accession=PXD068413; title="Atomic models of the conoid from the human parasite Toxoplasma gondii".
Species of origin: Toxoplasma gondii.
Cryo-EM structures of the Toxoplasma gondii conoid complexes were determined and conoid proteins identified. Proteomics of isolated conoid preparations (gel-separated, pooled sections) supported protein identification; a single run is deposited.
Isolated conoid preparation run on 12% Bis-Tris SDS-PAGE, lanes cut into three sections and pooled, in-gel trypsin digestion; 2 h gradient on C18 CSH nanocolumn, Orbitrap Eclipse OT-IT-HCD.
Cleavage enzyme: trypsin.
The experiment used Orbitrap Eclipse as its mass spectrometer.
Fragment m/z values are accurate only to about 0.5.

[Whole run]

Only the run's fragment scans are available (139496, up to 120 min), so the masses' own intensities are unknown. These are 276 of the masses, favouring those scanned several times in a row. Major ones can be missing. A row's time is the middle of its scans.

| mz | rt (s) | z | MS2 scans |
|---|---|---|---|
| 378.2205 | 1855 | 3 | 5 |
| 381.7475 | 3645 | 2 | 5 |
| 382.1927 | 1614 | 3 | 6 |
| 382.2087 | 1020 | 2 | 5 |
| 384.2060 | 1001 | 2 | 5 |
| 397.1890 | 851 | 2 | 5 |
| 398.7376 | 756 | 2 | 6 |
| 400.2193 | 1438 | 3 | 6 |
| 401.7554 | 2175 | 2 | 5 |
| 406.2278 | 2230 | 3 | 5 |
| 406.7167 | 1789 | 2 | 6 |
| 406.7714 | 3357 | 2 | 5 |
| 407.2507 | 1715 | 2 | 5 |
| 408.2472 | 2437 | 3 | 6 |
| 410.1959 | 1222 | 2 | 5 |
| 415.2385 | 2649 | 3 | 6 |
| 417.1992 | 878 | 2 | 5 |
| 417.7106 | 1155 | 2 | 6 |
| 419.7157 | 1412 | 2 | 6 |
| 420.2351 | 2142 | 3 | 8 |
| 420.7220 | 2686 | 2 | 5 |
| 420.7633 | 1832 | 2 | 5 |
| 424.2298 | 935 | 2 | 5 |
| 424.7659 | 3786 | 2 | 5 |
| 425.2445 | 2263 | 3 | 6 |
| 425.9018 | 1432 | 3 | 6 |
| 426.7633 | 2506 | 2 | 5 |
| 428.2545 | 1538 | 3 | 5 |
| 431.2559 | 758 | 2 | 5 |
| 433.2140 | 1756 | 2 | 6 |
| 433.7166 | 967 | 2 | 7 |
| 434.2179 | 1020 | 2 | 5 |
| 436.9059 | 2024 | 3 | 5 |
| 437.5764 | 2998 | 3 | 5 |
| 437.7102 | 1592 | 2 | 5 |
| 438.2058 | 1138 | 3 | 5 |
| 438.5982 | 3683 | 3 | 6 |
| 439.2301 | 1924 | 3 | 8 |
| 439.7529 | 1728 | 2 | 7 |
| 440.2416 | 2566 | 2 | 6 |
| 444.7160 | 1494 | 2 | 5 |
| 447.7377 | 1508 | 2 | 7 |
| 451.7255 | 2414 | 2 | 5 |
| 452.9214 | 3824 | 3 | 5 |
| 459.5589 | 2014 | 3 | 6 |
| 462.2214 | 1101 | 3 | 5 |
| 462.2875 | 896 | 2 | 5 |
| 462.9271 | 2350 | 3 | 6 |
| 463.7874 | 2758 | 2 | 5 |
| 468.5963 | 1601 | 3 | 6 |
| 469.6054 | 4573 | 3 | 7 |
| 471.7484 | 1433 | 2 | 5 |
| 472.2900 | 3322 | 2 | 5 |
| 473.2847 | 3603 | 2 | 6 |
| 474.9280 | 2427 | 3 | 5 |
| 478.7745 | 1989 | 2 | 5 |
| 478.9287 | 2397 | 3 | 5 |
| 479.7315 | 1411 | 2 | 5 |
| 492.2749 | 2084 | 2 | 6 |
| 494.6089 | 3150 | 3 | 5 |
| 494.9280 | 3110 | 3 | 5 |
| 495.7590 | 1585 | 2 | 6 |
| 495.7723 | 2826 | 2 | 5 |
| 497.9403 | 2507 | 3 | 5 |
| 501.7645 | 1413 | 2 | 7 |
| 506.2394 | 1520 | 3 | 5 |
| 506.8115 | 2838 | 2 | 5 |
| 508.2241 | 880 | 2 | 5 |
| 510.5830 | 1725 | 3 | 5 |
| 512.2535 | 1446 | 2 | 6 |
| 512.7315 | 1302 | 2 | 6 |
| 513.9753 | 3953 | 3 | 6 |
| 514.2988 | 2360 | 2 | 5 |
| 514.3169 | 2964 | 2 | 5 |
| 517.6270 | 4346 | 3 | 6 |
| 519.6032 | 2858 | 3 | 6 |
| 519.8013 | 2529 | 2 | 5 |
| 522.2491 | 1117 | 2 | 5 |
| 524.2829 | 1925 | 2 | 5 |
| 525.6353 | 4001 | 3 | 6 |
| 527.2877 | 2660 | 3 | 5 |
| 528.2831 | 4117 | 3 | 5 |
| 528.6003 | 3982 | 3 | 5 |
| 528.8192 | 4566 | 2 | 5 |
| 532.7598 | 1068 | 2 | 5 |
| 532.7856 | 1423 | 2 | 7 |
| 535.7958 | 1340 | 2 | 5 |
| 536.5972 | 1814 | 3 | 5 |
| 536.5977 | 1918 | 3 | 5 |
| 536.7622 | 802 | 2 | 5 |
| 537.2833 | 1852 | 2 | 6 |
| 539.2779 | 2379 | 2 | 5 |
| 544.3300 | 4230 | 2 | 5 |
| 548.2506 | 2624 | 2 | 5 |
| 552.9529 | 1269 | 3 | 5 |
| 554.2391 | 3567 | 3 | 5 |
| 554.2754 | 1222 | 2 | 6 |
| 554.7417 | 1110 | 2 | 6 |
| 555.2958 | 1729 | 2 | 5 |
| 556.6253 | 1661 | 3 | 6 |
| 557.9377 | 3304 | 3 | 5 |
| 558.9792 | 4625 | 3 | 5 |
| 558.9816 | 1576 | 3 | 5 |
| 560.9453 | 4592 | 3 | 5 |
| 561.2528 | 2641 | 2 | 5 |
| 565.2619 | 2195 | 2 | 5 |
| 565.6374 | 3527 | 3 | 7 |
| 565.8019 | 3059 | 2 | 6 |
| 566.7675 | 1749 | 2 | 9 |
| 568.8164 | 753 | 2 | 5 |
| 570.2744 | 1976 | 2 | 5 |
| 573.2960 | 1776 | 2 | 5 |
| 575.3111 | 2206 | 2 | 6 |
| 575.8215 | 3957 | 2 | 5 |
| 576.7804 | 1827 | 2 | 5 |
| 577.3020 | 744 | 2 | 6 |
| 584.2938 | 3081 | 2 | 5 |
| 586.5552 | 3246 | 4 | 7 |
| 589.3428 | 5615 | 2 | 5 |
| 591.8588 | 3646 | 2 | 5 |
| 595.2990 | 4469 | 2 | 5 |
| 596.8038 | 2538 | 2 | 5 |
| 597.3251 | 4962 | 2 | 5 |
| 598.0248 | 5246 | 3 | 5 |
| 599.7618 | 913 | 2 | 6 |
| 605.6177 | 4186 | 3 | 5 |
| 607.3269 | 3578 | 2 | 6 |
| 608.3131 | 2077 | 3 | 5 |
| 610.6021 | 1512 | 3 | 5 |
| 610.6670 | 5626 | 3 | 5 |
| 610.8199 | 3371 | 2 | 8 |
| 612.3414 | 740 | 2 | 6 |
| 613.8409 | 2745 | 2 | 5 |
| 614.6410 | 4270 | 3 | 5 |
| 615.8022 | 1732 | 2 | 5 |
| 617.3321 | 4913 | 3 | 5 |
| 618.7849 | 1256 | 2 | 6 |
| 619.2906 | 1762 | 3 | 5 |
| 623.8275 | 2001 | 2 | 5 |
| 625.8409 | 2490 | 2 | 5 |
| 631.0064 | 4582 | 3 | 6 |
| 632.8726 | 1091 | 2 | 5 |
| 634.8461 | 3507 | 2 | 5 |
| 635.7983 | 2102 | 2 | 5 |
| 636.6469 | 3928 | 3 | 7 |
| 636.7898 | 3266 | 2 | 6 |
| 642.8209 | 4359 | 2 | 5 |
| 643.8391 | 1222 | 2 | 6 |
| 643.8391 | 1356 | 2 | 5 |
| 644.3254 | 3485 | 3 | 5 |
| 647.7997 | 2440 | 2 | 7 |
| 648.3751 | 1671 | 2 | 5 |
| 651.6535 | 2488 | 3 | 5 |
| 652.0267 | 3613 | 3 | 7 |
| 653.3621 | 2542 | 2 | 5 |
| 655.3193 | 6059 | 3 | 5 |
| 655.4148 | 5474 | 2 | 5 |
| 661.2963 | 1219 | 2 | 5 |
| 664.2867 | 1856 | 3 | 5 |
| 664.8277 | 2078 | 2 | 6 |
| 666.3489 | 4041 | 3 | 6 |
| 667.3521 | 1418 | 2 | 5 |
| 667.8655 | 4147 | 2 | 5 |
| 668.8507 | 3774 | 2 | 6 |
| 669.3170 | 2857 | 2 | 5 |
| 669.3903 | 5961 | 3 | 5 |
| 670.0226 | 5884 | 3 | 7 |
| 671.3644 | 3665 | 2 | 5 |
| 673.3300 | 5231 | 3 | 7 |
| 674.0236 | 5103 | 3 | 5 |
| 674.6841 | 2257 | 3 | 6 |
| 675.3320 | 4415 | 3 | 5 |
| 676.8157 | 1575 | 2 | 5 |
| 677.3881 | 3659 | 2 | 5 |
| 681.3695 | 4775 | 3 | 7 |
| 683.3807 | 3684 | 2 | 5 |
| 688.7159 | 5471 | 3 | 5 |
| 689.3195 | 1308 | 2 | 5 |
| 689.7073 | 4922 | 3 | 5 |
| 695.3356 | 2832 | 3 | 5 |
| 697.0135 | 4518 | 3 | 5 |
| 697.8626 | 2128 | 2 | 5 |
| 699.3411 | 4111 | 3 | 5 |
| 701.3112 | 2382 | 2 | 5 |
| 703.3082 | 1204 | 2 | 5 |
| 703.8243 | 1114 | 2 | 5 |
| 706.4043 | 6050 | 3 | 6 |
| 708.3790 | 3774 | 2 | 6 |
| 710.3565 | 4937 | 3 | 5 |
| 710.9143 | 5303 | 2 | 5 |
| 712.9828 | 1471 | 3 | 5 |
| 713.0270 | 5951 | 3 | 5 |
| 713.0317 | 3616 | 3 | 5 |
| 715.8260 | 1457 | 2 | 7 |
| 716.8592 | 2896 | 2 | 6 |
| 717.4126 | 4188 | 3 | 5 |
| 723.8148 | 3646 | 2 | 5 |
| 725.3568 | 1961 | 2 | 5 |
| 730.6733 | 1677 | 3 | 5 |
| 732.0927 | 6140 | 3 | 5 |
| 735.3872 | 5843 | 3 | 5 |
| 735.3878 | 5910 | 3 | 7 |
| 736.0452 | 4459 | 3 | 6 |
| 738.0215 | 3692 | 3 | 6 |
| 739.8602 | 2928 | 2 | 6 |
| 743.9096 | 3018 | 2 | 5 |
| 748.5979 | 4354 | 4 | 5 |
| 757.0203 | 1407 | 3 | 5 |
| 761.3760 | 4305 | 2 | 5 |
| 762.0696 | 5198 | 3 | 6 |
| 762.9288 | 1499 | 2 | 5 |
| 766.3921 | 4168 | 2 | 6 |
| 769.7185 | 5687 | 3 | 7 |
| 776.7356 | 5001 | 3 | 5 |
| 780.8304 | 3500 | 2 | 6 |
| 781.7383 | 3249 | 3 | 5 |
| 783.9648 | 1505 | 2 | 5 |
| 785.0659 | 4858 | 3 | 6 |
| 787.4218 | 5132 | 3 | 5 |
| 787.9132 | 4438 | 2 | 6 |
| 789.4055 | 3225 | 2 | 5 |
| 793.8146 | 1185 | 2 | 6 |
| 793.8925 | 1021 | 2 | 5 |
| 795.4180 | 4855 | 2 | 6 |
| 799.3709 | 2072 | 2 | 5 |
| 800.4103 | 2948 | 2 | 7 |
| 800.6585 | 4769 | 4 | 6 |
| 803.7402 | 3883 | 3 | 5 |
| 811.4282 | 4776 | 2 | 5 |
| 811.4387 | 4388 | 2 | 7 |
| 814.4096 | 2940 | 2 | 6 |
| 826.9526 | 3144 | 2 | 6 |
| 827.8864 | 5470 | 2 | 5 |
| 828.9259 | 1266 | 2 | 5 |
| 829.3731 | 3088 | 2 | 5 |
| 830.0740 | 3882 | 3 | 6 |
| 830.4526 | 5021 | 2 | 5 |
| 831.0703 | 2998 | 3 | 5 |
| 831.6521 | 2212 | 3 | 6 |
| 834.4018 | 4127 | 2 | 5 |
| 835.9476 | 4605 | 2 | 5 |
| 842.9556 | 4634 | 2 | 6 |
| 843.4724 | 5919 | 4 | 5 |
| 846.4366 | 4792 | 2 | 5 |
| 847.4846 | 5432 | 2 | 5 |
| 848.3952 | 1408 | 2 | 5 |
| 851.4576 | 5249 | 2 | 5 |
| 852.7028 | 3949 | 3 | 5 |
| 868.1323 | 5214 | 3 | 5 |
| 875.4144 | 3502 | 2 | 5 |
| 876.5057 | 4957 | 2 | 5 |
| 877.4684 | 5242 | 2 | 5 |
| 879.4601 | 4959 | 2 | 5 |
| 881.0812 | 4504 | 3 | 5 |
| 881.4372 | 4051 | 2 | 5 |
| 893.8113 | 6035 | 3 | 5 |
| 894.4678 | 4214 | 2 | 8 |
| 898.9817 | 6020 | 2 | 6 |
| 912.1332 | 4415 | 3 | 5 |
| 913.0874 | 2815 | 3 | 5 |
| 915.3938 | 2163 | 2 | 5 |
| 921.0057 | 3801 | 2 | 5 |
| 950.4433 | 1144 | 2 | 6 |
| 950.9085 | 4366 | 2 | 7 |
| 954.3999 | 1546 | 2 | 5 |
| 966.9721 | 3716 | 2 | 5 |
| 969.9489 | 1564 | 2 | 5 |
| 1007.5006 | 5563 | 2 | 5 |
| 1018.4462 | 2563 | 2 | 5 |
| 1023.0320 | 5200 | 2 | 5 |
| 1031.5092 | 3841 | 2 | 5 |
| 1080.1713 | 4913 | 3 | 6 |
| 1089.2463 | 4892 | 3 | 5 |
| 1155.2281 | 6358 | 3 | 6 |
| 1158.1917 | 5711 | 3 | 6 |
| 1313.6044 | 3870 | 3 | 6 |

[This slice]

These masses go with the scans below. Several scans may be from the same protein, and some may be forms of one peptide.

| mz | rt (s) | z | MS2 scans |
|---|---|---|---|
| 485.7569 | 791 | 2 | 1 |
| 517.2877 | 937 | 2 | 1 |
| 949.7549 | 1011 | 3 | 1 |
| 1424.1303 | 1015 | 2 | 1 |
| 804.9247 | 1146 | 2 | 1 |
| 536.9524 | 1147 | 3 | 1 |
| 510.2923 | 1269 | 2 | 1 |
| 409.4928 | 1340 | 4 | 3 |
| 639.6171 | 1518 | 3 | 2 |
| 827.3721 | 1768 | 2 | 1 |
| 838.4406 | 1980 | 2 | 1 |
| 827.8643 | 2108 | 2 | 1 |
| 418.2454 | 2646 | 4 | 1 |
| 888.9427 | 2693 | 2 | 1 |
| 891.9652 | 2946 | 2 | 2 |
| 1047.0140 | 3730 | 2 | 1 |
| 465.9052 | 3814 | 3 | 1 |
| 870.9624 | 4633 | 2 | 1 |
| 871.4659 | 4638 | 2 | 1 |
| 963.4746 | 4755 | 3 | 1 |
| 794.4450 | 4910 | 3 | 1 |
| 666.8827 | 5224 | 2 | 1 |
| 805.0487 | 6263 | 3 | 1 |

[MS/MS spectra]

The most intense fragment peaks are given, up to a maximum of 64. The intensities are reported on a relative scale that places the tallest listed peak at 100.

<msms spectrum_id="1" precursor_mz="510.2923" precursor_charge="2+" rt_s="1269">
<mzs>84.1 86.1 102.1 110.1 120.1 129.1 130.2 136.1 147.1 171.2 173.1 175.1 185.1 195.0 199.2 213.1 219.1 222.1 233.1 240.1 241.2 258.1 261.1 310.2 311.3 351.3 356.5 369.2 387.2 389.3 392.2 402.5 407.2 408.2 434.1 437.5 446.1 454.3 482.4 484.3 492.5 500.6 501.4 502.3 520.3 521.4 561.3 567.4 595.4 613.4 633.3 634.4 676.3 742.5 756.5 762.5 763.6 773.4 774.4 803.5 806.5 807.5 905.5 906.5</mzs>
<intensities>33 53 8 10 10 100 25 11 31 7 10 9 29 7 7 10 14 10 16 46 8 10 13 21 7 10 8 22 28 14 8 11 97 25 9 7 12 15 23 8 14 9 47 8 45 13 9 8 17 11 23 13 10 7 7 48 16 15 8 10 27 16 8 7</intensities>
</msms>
What each peak is:
* 147.1 = y1 +K
* 310.2 = y2 +Y
* 407.2 = y3 +P
* 520.3 = y4 +L
* 633.3 = y5 +I
* 762.5 = y6 +E
* 446.1 = y7²⁺ +K
* 258.1 = b2 +EK
* 387.2 = b3 +E
* 613.4 = b5 +IL
* 129.1 = y1-H2O
* 389.3 = y3-H2O
* 240.1 = b2-H2O
* 369.2 = b3-H2O
* 482.4 = b4-H2O
* 595.4 = b5-H2O
* 102.1 = a1
* 501.4 = p-H2O²⁺
* 86.1 = L/I immonium
* 136.1 = Y immonium
* 408.2 = y3 13C
* 521.4 = y4 13C
* 634.4 = y5 13C
* 763.6 = y6 13C
Possible identities:
1. EKEILPYK, secure, 99%
Protein: Heat shock protein (TGME49_251780, A0A125YYP6)

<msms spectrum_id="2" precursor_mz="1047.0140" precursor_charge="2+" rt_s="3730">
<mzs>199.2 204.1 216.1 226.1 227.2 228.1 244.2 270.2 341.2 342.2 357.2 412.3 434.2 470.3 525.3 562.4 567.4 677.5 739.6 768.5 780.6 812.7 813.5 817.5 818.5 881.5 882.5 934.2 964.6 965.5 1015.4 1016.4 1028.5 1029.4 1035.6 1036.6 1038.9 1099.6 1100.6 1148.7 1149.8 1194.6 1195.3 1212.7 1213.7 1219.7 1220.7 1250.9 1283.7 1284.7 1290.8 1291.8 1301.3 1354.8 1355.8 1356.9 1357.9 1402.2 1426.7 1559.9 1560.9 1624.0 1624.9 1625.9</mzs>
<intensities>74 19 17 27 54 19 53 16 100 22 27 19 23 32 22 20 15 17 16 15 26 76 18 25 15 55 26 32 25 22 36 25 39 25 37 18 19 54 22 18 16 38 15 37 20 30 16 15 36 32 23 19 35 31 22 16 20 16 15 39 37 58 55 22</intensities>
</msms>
What each peak is:
* 204.1 = y2 +GK
* 434.2 = y4 +DD
* 562.4 = y5 +K
* 677.5 = y6 +D
* 1028.5 = y9 +FGM(ox)
* 1099.6 = y10 +A
* 1212.7 = y11 +L
* 1283.7 = y12 +A
* 1354.8 = y13 +A
* 1624.0 = y16 +PTA
* 812.7 = y16²⁺
* 934.2 = y18²⁺ +NE
* 227.2 = b2 +II
* 341.2 = b3 +N
* 470.3 = b4 +E
* 567.4 = b5 +P
* 739.6 = b7 +TA
* 199.2 = a2
* 881.5 = b9 or y8
* 1029.4 = y9 13C
* 1100.6 = y10 13C
* 1213.7 = y11 13C
* 1284.7 = y12 13C
* 1355.8 = y13 13C
* 1624.9 = y16 13C
Possible identities:
1. IINEPTAAALAFGM(ox)DKDDGK, secure, 99%
Protein: Heat shock protein (TGME49_251780, A0A125YYP6)

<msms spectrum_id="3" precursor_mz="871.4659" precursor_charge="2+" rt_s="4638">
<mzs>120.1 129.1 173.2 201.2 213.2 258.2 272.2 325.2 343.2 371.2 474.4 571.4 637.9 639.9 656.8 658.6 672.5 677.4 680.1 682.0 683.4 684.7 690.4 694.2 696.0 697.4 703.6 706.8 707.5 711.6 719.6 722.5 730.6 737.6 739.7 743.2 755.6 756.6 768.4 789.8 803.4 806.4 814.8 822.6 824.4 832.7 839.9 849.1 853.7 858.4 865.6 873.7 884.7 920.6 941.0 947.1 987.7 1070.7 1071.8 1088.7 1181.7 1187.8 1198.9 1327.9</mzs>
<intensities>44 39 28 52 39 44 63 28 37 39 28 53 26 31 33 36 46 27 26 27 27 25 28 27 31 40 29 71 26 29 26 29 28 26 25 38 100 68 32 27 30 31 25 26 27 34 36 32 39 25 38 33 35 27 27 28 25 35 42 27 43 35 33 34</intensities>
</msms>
What each peak is:
* 474.4 = y4
* 571.4 = y5 +P
* 658.6 = y6 +S
* 755.6 = y7 +P
* 884.7 = y8 +E
* 1070.7 = y9 +W
* 1198.9 = y10 +Q
* 1327.9 = y11 +E
* 201.2 = b2 +SL
* 272.2 = b3 +A
* 343.2 = b4 +A
* 129.1 = y1-H2O
* 737.6 = y7-H2O
* 325.2 = b4-H2O
* 173.2 = a2
Possible identities:
1. SLAAAEQWEPSPLTLK as its M+1 isotope, secure, 99%
Protein: Uncharacterized protein (TGME49_266840, S8G7B2)

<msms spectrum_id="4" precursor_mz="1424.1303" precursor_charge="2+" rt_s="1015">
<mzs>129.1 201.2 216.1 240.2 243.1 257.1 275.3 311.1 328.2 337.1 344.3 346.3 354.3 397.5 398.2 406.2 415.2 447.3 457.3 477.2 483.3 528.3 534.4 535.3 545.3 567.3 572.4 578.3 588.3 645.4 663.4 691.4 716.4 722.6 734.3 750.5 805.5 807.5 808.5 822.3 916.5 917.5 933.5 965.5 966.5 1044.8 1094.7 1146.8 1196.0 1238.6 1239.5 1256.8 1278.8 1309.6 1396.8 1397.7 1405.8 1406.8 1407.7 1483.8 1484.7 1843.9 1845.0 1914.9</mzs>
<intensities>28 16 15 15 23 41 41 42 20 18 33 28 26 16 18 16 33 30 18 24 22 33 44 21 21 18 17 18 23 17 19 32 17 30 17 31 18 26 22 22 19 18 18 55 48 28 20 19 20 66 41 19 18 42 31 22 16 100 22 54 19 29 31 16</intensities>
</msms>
What each peak is:
* 275.3 = y2 +KK
* 447.3 = y4 +GD
* 534.4 = y5 +S
* 663.4 = y6 +E
* 750.5 = y7 +S
* 807.5 = y8 +G
* 965.5 = y10 +GT
* 1094.7 = y11 +E
* 1238.6 = y13 +GS
* 1309.6 = y14 +A
* 1396.8 = y15 +S
* 1483.8 = y16 +S
* 1843.9 = y20
* 1914.9 = y21 +A
* 1196.0 = y25²⁺
* 201.2 = b2 +IS
* 457.3 = b4 +QQ
* 528.3 = b5 +A
* 691.4 = b6 +Y
* 805.5 = b7 +N
* 933.5 = b8 +Q
* 645.4 = y6-H2O
* 916.5 = b8-NH3
* 535.3 = y5 13C
* 1239.5 = y13 13C
* 1397.7 = y15 13C
* 1484.7 = y16 13C
* 1845.0 = y20 13C
Possible identities:
1. ISQQAYNQAGSTDSSAGSEGTGSESGDKK, secure, 99%
Protein: Heat shock protein (TGME49_251780, A0A125YYP6)

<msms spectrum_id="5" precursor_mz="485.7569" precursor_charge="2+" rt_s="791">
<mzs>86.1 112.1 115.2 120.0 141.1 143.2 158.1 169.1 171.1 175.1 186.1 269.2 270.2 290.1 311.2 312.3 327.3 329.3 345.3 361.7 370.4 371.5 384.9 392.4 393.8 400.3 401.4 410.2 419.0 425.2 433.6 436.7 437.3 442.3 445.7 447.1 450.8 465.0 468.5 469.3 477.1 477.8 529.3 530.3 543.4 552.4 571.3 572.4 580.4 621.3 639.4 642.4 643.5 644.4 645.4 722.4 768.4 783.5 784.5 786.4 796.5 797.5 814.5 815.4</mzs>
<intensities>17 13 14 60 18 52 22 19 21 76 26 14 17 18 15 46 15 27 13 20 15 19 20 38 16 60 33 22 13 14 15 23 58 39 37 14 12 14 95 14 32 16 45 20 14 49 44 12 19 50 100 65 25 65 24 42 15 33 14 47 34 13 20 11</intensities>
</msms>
What each peak is:
* 175.1 = y1 +R
* 329.3 = y3 +PG
* 400.3 = y4 +A
* 529.3 = y5 +E
* 644.4 = y6 +D
* 171.1 = b2 +GL
* 327.3 = b3 +R
* 442.3 = b4 +D
* 571.3 = b5 +E
* 642.4 = b6 +A
* 796.5 = b8 +PG
* 158.1 = y1-NH3
* 311.2 = y3-H2O
* 143.2 = a2
* 768.4 = a8
* 477.1 = p-H2O²⁺
* 86.1 = L/I immonium
* 530.3 = y5 13C
* 572.4 = b5 13C
* 643.5 = b6 13C
* 645.4 = y6 13C
* 797.5 = b8 13C
Possible identities:
1. GLRDEAPGR, secure, 99%
Protein: Transmembrane protein (TGME49_320470, A0A125YZM2)

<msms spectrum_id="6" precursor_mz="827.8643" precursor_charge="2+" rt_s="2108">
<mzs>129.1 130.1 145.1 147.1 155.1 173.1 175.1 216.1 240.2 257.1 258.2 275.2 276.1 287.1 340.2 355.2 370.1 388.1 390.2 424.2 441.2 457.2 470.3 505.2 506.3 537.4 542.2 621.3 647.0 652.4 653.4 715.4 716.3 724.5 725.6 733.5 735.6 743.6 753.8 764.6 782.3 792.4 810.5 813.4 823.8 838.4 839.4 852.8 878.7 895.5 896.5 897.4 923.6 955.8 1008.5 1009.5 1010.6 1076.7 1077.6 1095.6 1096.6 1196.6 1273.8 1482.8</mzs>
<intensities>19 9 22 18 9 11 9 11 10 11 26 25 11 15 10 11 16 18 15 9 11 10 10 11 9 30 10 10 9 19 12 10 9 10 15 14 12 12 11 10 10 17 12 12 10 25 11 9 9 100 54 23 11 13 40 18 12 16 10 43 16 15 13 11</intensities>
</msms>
What each peak is:
* 147.1 = y1 +K
* 275.2 = y2 +Q
* 390.2 = y3 +D
* 537.4 = y4 +F
* 652.4 = y5 +D
* 838.4 = y7 +GE
* 895.5 = y8 +G
* 1008.5 = y9 +L
* 1095.6 = y10 +S
* 1196.6 = y11 +T
* 1482.8 = y14 +N(deam)GN
* 792.4 = y15²⁺ +T
* 173.1 = b2 +AT
* 257.1 = y2-H2O
* 258.2 = y2-NH3
* 155.1 = b2-H2O
* 441.2 = b5-H2O
* 542.2 = b6-H2O
* 145.1 = a2
* 839.4 = y7 13C
* 896.5 = y8 13C
* 1009.5 = y9 13C
* 1096.6 = y10 13C
Possible identities:
1. ATN(deam)GNTSLGGEDFDQK, uncertain, 60%
2. ATNGN(deam)TSLGGEDFDQK, uncertain, 40%
Too few site-determining ions to place the modification firmly.
Protein: Heat shock protein (TGME49_251780, A0A125YYP6)

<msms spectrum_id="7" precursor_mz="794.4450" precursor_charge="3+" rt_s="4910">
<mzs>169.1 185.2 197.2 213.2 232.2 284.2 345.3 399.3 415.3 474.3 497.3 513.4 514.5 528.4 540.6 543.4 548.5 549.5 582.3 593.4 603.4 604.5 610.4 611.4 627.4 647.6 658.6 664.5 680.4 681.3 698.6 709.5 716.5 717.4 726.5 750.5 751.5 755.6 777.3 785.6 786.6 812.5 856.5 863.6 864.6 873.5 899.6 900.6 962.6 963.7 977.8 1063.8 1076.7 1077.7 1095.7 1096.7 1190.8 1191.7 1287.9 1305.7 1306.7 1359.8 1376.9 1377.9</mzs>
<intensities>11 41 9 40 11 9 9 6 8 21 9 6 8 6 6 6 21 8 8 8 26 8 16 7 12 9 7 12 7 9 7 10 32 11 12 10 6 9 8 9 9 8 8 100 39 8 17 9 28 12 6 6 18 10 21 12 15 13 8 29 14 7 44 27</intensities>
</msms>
What each peak is:
* 658.6 = y6
* 755.6 = y7 +P
* 812.5 = y8 +G
* 899.6 = y9 +S
* 1095.7 = y11 +PV
* 548.5 = y11²⁺
* 785.6 = b16²⁺
* 284.2 = y3-NH3
* 900.6 = y9 13C
* 1096.7 = y11 13C
Possible identities:
1. GGVPQTPQLVLPVPVSGPTQQGPK, probable, 90%
Protein: Uncharacterized protein (TGME49_247530, A0A125YJ91)

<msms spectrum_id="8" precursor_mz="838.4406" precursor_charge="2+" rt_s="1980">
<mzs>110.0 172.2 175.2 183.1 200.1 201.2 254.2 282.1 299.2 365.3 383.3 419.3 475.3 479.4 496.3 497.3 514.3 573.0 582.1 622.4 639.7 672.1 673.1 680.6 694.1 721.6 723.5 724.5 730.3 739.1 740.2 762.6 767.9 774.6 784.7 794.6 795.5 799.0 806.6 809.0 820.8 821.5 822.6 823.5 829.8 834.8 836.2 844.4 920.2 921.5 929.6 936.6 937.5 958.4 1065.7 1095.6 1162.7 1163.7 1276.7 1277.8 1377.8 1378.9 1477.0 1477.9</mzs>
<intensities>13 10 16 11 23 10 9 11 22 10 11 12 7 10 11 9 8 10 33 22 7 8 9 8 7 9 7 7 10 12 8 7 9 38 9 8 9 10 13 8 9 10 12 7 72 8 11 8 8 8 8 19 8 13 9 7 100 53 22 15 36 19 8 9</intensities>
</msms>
What each peak is:
* 175.2 = y1 +R
* 475.3 = y4 +ATK
* 622.4 = y5 +F
* 721.6 = y6 +V
* 822.6 = y7 +T
* 936.6 = y8 +N
* 1065.7 = y9 +E
* 1162.7 = y10 +P
* 582.1 = y10²⁺
* 1276.7 = y11 +N
* 1377.8 = y12 +T
* 1477.0 = y13 +V
* 739.1 = y13²⁺
* 774.6 = y14²⁺ +A
* 200.1 = b2 +QA
* 299.2 = b3 +V
* 514.3 = b5 +TN
* 573.0 = y10-H2O²⁺
* 680.6 = y12-H2O²⁺
* 183.1 = b2-NH3
* 282.1 = b3-NH3
* 383.3 = b4-NH3
* 496.3 = b5-H2O
* 723.5 = b7-NH3
* 172.2 = a2
* 829.8 = p-H2O²⁺
* 823.5 = y7 13C
* 1163.7 = y10 13C
* 1277.8 = y11 13C
* 1378.9 = y12 13C
* 1477.9 = y13 13C
Possible identities:
1. QAVTNPENTVFATKR, secure, 99%
Protein: Heat shock protein (TGME49_251780, A0A125YYP6)

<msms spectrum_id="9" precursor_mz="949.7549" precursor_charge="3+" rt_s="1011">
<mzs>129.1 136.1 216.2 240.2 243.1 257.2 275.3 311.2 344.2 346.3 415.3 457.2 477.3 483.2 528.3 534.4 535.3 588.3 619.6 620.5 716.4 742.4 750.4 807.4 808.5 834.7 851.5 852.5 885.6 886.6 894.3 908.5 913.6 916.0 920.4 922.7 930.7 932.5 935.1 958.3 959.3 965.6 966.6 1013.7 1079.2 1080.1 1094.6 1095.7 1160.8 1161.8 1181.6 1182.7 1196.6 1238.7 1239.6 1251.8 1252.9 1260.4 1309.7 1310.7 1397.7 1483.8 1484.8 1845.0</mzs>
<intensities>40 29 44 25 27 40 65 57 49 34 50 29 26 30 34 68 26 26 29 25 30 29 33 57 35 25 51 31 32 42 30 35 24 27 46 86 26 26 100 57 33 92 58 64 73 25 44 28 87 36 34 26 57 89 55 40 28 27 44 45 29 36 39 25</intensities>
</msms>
Same neutral mass as scan 4, at another charge and at about the same time. Shared peaks include scan 4's y5, y7, y8, y10, y11, y13, y14 and y16.
What each peak is:
* 275.3 = y2 +KK
* 534.4 = y5 +SGD
* 750.4 = y7 +SE
* 807.4 = y8 +G
* 908.5 = y9 +T
* 965.6 = y10 +G
* 1094.6 = y11 +E
* 1181.6 = y12 +S
* 1238.7 = y13 +G
* 1309.7 = y14 +A
* 1483.8 = y16 +SS
* 742.4 = y16²⁺
* 894.3 = y19²⁺ +STD
* 922.7 = y20²⁺ +G
* 958.3 = y21²⁺ +A
* 1079.2 = y23²⁺ +NQ
* 1160.8 = y24²⁺ +Y
* 1260.4 = y26²⁺ +QA
* 457.2 = b4
* 528.3 = b5 +A
* 913.6 = y20-H2O²⁺
* 136.1 = Y immonium
* 535.3 = y5 13C
* 808.5 = y8 13C
* 966.6 = y10 13C
* 1095.7 = y11 13C
* 1182.7 = y12 13C
* 1239.6 = y13 13C
* 1310.7 = y14 13C
* 1484.8 = y16 13C
Possible identities:
1. ISQQAYNQAGSTDSSAGSEGTGSESGDKK, secure, 99%
Protein: Heat shock protein (TGME49_251780, A0A125YYP6)

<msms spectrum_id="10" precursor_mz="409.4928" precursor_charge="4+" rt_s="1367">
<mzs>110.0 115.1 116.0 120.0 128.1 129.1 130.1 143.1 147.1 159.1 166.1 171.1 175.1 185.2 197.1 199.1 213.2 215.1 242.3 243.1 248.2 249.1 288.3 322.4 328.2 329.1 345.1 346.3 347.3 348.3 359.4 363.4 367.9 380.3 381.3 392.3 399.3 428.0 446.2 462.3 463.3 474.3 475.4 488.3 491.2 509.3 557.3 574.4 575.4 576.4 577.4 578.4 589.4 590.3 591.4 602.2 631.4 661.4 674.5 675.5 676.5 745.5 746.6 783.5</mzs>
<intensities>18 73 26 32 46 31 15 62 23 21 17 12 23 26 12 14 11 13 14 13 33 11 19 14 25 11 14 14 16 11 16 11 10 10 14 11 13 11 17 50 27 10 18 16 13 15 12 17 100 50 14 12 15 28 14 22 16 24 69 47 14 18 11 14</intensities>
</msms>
What each peak is: no assignments
Possible identities: no confident match

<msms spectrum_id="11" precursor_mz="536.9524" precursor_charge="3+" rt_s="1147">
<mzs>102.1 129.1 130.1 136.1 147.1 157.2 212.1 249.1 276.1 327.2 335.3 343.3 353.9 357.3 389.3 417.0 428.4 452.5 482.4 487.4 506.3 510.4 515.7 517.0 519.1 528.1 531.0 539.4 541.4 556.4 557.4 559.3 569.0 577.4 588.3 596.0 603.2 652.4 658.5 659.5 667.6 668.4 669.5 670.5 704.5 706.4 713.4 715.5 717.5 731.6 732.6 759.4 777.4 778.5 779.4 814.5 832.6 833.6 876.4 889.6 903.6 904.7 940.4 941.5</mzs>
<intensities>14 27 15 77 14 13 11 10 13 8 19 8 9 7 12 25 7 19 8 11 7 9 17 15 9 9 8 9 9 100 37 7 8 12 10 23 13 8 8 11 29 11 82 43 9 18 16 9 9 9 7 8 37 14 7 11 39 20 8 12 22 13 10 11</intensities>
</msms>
What each peak is:
* 147.1 = y1 +K
* 343.3 = y3 +PV
* 556.4 = y5 +GR
* 669.5 = y6 +I
* 335.3 = y6²⁺
* 832.6 = y7 +Y
* 417.0 = y7²⁺
* 903.6 = y8 +A
* 452.5 = y8²⁺
* 603.2 = y11²⁺ +TAE
* 667.6 = y12²⁺ +E
* 731.6 = y13²⁺ +K
* 276.1 = b2 +M(ox)K
* 506.3 = b4 +ET
* 577.4 = b5 +A
* 706.4 = b6 +E
* 353.9 = b6²⁺
* 777.4 = b7 +A
* 389.3 = b7²⁺
* 940.4 = b8 +Y
* 129.1 = y1-H2O
* 539.4 = y5-NH3
* 652.4 = y6-NH3
* 559.3 = b5-H2O
* 759.4 = b7-H2O
* 531.0 = p-H2O³⁺
* 136.1 = Y immonium
* 557.4 = y5 13C
* 670.5 = y6 13C
* 778.5 = b7 13C
* 833.6 = y7 13C
* 904.7 = y8 13C
Possible identities:
1. M(ox)KETAEAYIGRPVK, secure, 99%
Protein: Heat shock protein (TGME49_251780, A0A125YYP6)

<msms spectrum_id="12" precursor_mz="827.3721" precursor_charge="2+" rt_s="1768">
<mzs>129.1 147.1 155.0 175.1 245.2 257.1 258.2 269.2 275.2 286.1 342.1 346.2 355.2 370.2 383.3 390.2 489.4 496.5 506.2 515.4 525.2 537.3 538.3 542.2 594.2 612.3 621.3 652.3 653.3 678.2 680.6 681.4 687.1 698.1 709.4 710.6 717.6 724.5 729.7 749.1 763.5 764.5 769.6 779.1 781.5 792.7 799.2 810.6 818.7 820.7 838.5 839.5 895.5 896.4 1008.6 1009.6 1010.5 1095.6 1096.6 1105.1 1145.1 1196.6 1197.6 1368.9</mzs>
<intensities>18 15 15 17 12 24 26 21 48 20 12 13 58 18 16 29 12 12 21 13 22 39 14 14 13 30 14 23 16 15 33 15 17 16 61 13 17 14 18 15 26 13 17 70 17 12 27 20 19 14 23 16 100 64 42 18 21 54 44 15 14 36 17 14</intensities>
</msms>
What each peak is:
* 147.1 = y1 +K
* 275.2 = y2 +Q
* 390.2 = y3 +D
* 537.3 = y4 +F
* 652.3 = y5 +D
* 781.5 = y6 +E
* 838.5 = y7 +G
* 895.5 = y8 +G
* 1008.6 = y9 +L
* 1095.6 = y10 +S
* 1196.6 = y11 +T
* 129.1 = y1-H2O
* 258.2 = y2-NH3
* 763.5 = y6-H2O
* 269.2 = b3-H2O
* 542.2 = b6-NH3
* 818.7 = p-H2O²⁺
* 538.3 = y4 13C
* 764.5 = y6-H2O 13C
* 839.5 = y7 13C
* 896.4 = y8 13C
* 1009.6 = y9 13C
* 1096.6 = y10 13C
* 1197.6 = y11 13C
Possible identities:
1. ATNGNTSLGGEDFDQK, secure, 99%
Protein: Heat shock protein (TGME49_251780, A0A125YYP6)

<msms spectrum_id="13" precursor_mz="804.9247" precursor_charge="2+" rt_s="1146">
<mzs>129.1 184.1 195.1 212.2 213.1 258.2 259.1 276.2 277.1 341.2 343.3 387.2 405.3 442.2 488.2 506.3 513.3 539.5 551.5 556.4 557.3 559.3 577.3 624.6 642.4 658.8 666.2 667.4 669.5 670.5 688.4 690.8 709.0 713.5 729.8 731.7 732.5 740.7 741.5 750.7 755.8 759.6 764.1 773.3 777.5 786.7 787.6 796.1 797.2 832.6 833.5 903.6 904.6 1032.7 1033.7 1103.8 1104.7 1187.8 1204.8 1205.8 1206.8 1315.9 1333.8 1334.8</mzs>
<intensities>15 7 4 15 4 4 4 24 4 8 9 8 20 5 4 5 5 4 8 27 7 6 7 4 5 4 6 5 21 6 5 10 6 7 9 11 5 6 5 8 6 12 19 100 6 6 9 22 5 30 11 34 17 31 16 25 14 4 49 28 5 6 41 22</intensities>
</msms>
Same neutral mass as scan 11, in a different charge state and at about the same time. Shared peaks include scan 11's b5, b7, y3, y5, y6, y7, y8 and y13²⁺.
What each peak is:
* 343.3 = y3 +PVK
* 556.4 = y5 +GR
* 669.5 = y6 +I
* 832.6 = y7 +Y
* 903.6 = y8 +A
* 1032.7 = y9 +E
* 1103.8 = y10 +A
* 1204.8 = y11 +T
* 1333.8 = y12 +E
* 731.7 = y13²⁺ +K
* 276.2 = b2 +M(ox)K
* 405.3 = b3 +E
* 506.3 = b4 +T
* 577.3 = b5 +A
* 777.5 = b7 +EA
* 539.5 = y5-NH3
* 1187.8 = y11-NH3
* 1315.9 = y12-H2O
* 258.2 = b2-H2O
* 387.2 = b3-H2O
* 488.2 = b4-H2O
* 559.3 = b5-H2O
* 688.4 = b6-H2O
* 796.1 = p-H2O²⁺
* 557.3 = y5 13C
* 670.5 = y6 13C
* 833.5 = y7 13C
* 904.6 = y8 13C
* 1033.7 = y9 13C
* 1104.7 = y10 13C
* 1205.8 = y11 13C
* 1334.8 = y12 13C
Possible identities:
1. M(ox)KETAEAYIGRPVK, secure, 99%
Protein: Heat shock protein (TGME49_251780, A0A125YYP6)

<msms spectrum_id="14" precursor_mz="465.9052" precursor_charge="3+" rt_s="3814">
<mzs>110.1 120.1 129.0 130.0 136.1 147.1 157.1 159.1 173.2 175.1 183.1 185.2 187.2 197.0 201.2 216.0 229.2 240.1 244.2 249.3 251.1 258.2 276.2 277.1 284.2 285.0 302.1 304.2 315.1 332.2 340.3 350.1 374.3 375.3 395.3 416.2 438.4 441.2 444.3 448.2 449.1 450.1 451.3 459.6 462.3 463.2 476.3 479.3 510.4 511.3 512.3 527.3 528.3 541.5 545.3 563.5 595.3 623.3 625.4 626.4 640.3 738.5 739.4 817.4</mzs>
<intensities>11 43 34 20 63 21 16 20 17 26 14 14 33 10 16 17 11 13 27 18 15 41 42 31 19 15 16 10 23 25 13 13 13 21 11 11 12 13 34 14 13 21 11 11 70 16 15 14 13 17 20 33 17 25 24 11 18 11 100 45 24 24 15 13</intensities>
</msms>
What each peak is:
* 147.1 = y1 +K
* 276.2 = y2 +E
* 375.3 = y3 +V
* 462.3 = y4 +S
* 625.4 = y5 +Y
* 738.5 = y6 +I
* 541.5 = y9²⁺ +ETL
* 244.2 = b2 +NE
* 315.1 = b3 +A
* 444.3 = b4 +E
* 545.3 = b5 +T
* 511.3 = b9²⁺
* 640.3 = b6-H2O
* 416.2 = a4
* 136.1 = Y immonium
* 463.2 = y4 13C
* 626.4 = y5 13C
Possible identities:
1. NEAETLIYSVEK, secure, 99%
Protein: Heat shock protein (TGME49_251780, A0A125YYP6)

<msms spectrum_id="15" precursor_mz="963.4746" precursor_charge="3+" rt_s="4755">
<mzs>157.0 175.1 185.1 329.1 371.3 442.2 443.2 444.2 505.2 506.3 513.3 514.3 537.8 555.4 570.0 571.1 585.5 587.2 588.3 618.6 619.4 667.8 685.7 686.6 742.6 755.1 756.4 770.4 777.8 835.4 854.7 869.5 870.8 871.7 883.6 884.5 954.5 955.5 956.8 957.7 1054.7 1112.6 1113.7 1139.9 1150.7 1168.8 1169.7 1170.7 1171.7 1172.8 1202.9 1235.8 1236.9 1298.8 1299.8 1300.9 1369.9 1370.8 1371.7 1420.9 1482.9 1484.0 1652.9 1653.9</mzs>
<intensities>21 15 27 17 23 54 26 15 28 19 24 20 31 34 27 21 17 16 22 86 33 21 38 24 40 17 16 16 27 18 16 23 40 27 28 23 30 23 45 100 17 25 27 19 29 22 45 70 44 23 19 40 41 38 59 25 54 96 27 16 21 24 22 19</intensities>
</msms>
What each peak is: no assignments
Possible identities: none found

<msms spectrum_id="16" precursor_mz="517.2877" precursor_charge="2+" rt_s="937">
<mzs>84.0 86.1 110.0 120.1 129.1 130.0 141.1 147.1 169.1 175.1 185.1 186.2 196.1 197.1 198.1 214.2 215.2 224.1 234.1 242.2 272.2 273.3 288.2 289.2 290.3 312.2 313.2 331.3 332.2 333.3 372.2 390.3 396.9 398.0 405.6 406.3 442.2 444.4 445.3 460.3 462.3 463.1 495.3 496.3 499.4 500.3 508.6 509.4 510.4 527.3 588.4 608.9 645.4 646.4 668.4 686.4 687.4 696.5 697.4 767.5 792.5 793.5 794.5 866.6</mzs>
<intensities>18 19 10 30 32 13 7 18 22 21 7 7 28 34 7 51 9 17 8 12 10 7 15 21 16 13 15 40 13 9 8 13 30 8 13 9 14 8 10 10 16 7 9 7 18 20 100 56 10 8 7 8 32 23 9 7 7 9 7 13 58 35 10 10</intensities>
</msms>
What each peak is:
* 147.1 = y1 +K
* 234.1 = y2 +S
* 331.3 = y3 +P
* 460.3 = y4 +E
* 588.4 = y5 +K
* 645.4 = y6 +G
* 792.5 = y7 +F
* 396.9 = y7²⁺
* 242.2 = b2 +QI
* 129.1 = y1-H2O
* 313.2 = y3-H2O
* 442.2 = y4-H2O
* 224.1 = b2-H2O
* 372.2 = b3-NH3
* 686.4 = b6-NH3
* 214.2 = a2
* 508.6 = p-H2O²⁺
* 86.1 = L/I immonium
* 120.1 = F immonium
* 793.5 = y7 13C
Possible identities:
1. QIFGKEPSK, secure, 99%
Protein: Heat shock protein (TGME49_251780, A0A125YYP6)

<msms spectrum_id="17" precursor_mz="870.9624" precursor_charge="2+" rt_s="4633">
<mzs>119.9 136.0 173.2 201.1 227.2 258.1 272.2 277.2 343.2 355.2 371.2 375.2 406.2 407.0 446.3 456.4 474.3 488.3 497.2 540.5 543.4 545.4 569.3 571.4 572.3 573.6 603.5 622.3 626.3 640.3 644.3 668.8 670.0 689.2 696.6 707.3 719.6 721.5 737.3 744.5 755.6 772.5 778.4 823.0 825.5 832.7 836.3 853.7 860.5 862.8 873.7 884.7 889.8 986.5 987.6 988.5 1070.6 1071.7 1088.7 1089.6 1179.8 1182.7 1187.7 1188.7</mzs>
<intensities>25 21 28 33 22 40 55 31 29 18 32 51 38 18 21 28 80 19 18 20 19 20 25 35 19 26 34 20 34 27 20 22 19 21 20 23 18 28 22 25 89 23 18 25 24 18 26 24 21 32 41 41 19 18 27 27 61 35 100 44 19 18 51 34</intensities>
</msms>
What each peak is:
* 474.3 = y4
* 571.4 = y5 +P
* 755.6 = y7 +PS
* 884.7 = y8 +E
* 1070.6 = y9 +W
* 201.1 = b2 +SL
* 272.2 = b3 +A
* 343.2 = b4 +A
* 543.4 = b6 +AE
* 986.5 = b9 +QWE
* 456.4 = y4-H2O
* 173.2 = a2
* 862.8 = p-NH3²⁺
* 1071.7 = y9 13C
Possible identities:
1. SLAAAEQWEPSPLTLK, secure, 99%
Protein: Uncharacterized protein (TGME49_266840, S8G7B2)

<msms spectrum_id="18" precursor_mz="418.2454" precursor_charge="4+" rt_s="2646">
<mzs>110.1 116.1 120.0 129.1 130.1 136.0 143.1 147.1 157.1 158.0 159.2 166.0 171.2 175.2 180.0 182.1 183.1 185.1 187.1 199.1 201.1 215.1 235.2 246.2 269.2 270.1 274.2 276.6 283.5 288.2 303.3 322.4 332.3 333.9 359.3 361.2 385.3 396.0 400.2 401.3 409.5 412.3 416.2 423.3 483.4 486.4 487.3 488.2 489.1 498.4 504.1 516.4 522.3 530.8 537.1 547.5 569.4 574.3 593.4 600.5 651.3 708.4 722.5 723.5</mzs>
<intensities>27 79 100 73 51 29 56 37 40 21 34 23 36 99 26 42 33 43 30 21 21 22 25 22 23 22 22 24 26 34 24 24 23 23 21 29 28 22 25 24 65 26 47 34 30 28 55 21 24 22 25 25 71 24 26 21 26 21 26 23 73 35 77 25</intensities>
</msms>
What each peak is:
* 175.2 = y1 +R
* 303.3 = y2 +Q
* 416.2 = y3 +L
* 487.3 = y4 +A
* 600.5 = y5 +L
* 486.4 = y8²⁺ +KDK
* 537.1 = y9²⁺ +T
* 593.4 = y10²⁺ +L
* 651.3 = y11²⁺ +D
* 157.1 = y1-H2O
* 488.2 = y4 13C
Possible identities:
1. AQGIDLTKDKLALQR, secure, 99%
Protein: Heat shock protein (TGME49_251780, A0A125YYP6)

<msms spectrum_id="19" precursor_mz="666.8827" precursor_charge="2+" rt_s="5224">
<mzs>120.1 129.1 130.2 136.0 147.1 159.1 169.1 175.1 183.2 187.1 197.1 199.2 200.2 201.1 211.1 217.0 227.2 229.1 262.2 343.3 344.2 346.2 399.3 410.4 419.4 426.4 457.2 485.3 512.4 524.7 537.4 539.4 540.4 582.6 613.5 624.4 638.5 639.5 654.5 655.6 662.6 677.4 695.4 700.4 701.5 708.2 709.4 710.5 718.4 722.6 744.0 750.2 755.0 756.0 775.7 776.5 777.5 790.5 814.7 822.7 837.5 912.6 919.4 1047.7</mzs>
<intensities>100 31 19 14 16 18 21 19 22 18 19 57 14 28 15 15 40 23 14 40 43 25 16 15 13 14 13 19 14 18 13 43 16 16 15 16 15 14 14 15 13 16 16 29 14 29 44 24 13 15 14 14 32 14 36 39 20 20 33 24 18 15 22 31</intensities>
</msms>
What each peak is:
* 147.1 = y1 +K
* 343.3 = y3 +PV
* 539.4 = y5 +PV
* 638.5 = y6 +V
* 709.4 = y7 +A
* 822.7 = y8 +I
* 485.3 = y9²⁺ +F
* 217.0 = b2 +ES
* 624.4 = b5 +FFI
* 695.4 = b6 +A
* 129.1 = y1-H2O
* 229.1 = y2-NH3
* 199.2 = b2-H2O
* 346.2 = b3-H2O
* 677.4 = b6-H2O
* 776.5 = b7-H2O
* 120.1 = F immonium
* 540.4 = y5 13C
* 710.5 = y7 13C
* 777.5 = b7-H2O 13C
Possible identities:
1. ESFFIAVPVPVK, secure, 99%
Protein: Uncharacterized protein (TGME49_258450, S8GC07)

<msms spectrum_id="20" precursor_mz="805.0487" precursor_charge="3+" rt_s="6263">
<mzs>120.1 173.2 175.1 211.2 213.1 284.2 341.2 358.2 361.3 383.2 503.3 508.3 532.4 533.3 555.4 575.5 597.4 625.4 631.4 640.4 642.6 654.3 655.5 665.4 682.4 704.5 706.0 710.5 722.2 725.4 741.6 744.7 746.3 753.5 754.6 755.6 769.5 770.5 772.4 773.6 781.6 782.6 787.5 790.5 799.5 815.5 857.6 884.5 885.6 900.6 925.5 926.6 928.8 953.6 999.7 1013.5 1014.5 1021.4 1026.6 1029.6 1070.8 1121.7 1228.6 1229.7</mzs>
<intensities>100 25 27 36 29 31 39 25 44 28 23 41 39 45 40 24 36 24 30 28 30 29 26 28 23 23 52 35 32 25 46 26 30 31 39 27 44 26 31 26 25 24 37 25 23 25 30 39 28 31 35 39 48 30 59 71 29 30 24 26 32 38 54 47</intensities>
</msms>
What each peak is:
* 175.1 = y1 +R
* 361.3 = y3 +GE
* 508.3 = y4 +F
* 769.5 = y6 +NF
* 884.5 = y7 +D
* 1013.5 = y8 +E
* 1228.6 = y10 +SQ
* 173.2 = b2 +AT
* 555.4 = b6
* 925.5 = b10
* 953.6 = b18²⁺
* 120.1 = F immonium
* 770.5 = y6 13C
* 885.6 = y7 13C
* 1014.5 = y8 13C
* 1229.7 = y10 13C
Possible identities:
1. ATPDAVIEGAFLSQEDNFFGER, secure, 99%
Protein: Uncharacterized protein (TGME49_258450, S8GC07)

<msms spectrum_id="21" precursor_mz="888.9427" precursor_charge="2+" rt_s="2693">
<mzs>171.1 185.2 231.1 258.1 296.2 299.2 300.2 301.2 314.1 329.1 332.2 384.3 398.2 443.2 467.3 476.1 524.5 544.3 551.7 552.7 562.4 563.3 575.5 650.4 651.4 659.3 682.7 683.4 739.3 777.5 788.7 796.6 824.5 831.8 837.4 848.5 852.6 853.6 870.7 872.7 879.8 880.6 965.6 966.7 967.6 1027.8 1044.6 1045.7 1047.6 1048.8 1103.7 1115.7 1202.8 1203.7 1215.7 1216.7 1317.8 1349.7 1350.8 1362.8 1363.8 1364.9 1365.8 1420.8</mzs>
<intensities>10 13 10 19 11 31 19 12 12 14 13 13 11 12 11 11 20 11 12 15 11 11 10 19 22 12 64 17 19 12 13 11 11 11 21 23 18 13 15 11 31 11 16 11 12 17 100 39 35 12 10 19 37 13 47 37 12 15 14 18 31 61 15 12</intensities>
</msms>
What each peak is:
* 562.4 = y5
* 777.5 = y7 +TN
* 848.5 = y8 +A
* 1044.6 = y10 +PV
* 1115.7 = y11 +A
* 1202.8 = y12 +S
* 1349.7 = y13 +F
* 1420.8 = y14 +A
* 171.1 = b2 +AV
* 575.5 = b6
* 1215.7 = b13
* 544.3 = y5-H2O
* 879.8 = p-H2O²⁺
* 1045.7 = y10 13C
* 1203.7 = y12 13C
* 1216.7 = b13 13C
* 1350.8 = y13 13C
Possible identities:
1. AVGEAFSAPVATNEASQK, secure, 98%
Protein: Uncharacterized protein (TGME49_266840, S8G7B2)

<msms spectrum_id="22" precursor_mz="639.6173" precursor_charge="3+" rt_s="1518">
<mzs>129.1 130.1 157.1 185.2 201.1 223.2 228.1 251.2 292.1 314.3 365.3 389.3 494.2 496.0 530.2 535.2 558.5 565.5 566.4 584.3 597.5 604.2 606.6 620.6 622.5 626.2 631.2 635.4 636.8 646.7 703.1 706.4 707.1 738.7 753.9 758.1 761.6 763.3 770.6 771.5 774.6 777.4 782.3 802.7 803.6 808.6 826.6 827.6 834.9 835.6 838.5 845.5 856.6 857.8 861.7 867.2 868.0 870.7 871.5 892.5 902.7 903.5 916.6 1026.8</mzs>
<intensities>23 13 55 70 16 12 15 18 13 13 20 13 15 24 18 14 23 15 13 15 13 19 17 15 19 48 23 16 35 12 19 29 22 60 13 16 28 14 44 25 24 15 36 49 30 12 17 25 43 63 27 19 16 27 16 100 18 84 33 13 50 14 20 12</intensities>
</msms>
What each peak is: no assignments
Possible identities: none found

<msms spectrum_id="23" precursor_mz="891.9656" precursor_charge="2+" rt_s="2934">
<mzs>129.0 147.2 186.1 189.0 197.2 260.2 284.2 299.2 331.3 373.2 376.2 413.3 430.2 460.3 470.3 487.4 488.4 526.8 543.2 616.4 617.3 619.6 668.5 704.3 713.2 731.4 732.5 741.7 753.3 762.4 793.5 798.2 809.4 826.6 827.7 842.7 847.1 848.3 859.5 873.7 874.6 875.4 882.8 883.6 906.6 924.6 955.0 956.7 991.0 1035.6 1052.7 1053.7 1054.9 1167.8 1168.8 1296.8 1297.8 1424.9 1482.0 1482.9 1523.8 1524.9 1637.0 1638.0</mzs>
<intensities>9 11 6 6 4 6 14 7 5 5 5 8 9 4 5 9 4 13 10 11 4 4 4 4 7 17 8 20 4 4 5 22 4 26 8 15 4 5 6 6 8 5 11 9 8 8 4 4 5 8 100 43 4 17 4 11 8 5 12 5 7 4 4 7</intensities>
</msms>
What each peak is:
* 147.2 = y1 +K
* 260.2 = y2 +L
* 460.3 = y4 +EA
* 826.6 = y7 +PIR
* 1052.7 = y9 +PE
* 526.8 = y9²⁺
* 1167.8 = y10 +D
* 1296.8 = y11 +E
* 1424.9 = y12 +Q
* 713.2 = y12²⁺
* 1482.0 = y13 +G
* 741.7 = y13²⁺
* 798.2 = y14²⁺ +L
* 189.0 = b2 +ST
* 487.4 = b5 +LGQ
* 731.4 = b7 +ED
* 1523.8 = b14
* 1637.0 = b15 +L
* 129.0 = y1-H2O
* 1035.6 = y9-NH3
* 284.2 = b3-H2O
* 470.3 = b5-NH3
* 616.4 = b6 or y5
* 882.8 = p-H2O²⁺
* 732.5 = b7 13C
* 827.7 = y7 13C
* 1053.7 = y9 13C
* 1168.8 = y10 13C
* 1297.8 = y11 13C
* 1482.9 = y13 13C
* 1524.9 = b14 13C
Possible identities:
1. STLGQEDPEPIREALK, secure, 99%
Protein: Heat shock protein (TGME49_251780, A0A125YYP6)

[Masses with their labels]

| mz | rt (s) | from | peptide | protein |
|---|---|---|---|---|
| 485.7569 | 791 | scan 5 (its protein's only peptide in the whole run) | GLRDEAPGR | Transmembrane protein (A0A125YZM2) (rests on one peptide) |
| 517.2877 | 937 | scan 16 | QIFGKEPSK | Heat shock protein (A0A125YYP6) |
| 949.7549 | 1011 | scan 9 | ISQQAYNQAGSTDSSAGSEGTGSESGDKK | Heat shock protein (A0A125YYP6) |
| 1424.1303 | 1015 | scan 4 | ISQQAYNQAGSTDSSAGSEGTGSESGDKK | Heat shock protein (A0A125YYP6) |
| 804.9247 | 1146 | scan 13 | M(ox)KETAEAYIGRPVK | Heat shock protein (A0A125YYP6) |
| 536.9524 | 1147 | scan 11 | M(ox)KETAEAYIGRPVK | Heat shock protein (A0A125YYP6) |
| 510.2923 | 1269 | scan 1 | EKEILPYK | Heat shock protein (A0A125YYP6) |
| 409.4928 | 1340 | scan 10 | no label | - |
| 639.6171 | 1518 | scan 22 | no label | - |
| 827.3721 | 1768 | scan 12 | ATNGNTSLGGEDFDQK | Heat shock protein (A0A125YYP6) |
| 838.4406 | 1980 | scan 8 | QAVTNPENTVFATKR | Heat shock protein (A0A125YYP6) |
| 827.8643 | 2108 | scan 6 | ATN(deam)GNTSLGGEDFDQK (site uncertain) | Heat shock protein (A0A125YYP6) |
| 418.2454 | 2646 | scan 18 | AQGIDLTKDKLALQR | Heat shock protein (A0A125YYP6) |
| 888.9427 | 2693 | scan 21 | AVGEAFSAPVATNEASQK | Uncharacterized protein (S8G7B2) |
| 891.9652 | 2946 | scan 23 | STLGQEDPEPIREALK | Heat shock protein (A0A125YYP6) |
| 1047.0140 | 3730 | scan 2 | IINEPTAAALAFGM(ox)DKDDGK | Heat shock protein (A0A125YYP6) |
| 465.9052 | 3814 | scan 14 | NEAETLIYSVEK | Heat shock protein (A0A125YYP6) |
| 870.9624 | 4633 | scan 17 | SLAAAEQWEPSPLTLK | Uncharacterized protein (S8G7B2) |
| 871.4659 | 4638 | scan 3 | SLAAAEQWEPSPLTLK as its M+1 isotope | Uncharacterized protein (S8G7B2) |
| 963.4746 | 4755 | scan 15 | no label | - |
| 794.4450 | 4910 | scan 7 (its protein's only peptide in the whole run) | GGVPQTPQLVLPVPVSGPTQQGPK | Uncharacterized protein (A0A125YJ91) (rests on one peptide) |
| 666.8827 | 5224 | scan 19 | ESFFIAVPVPVK | Uncharacterized protein (S8GC07) |
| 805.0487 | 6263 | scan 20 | ATPDAVIEGAFLSQEDNFFGER | Uncharacterized protein (S8GC07) |

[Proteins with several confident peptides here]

- Scans 1, 2, 4, 6, 8, 9, 11, 12, 13, 14, 16, 18 and 23: 10 peptides of Heat shock protein (TGME49_251780, A0A125YYP6). These scans cover residues 162-176, 190-197, 228-241, 273-292, 320-335, 347-361, 455-463, 637-648, 674-689 and 698-726 of its 728 residues.
- Scans 3, 17 and 21: 2 peptides of Uncharacterized protein (TGME49_266840, S8G7B2). These scans cover residues 221-238 and 286-301 of its 380 residues.
- Scans 19 and 20: 2 peptides of Uncharacterized protein (TGME49_258450, S8GC07). These scans cover residues 736-757 and 1507-1518 of its 2336 residues.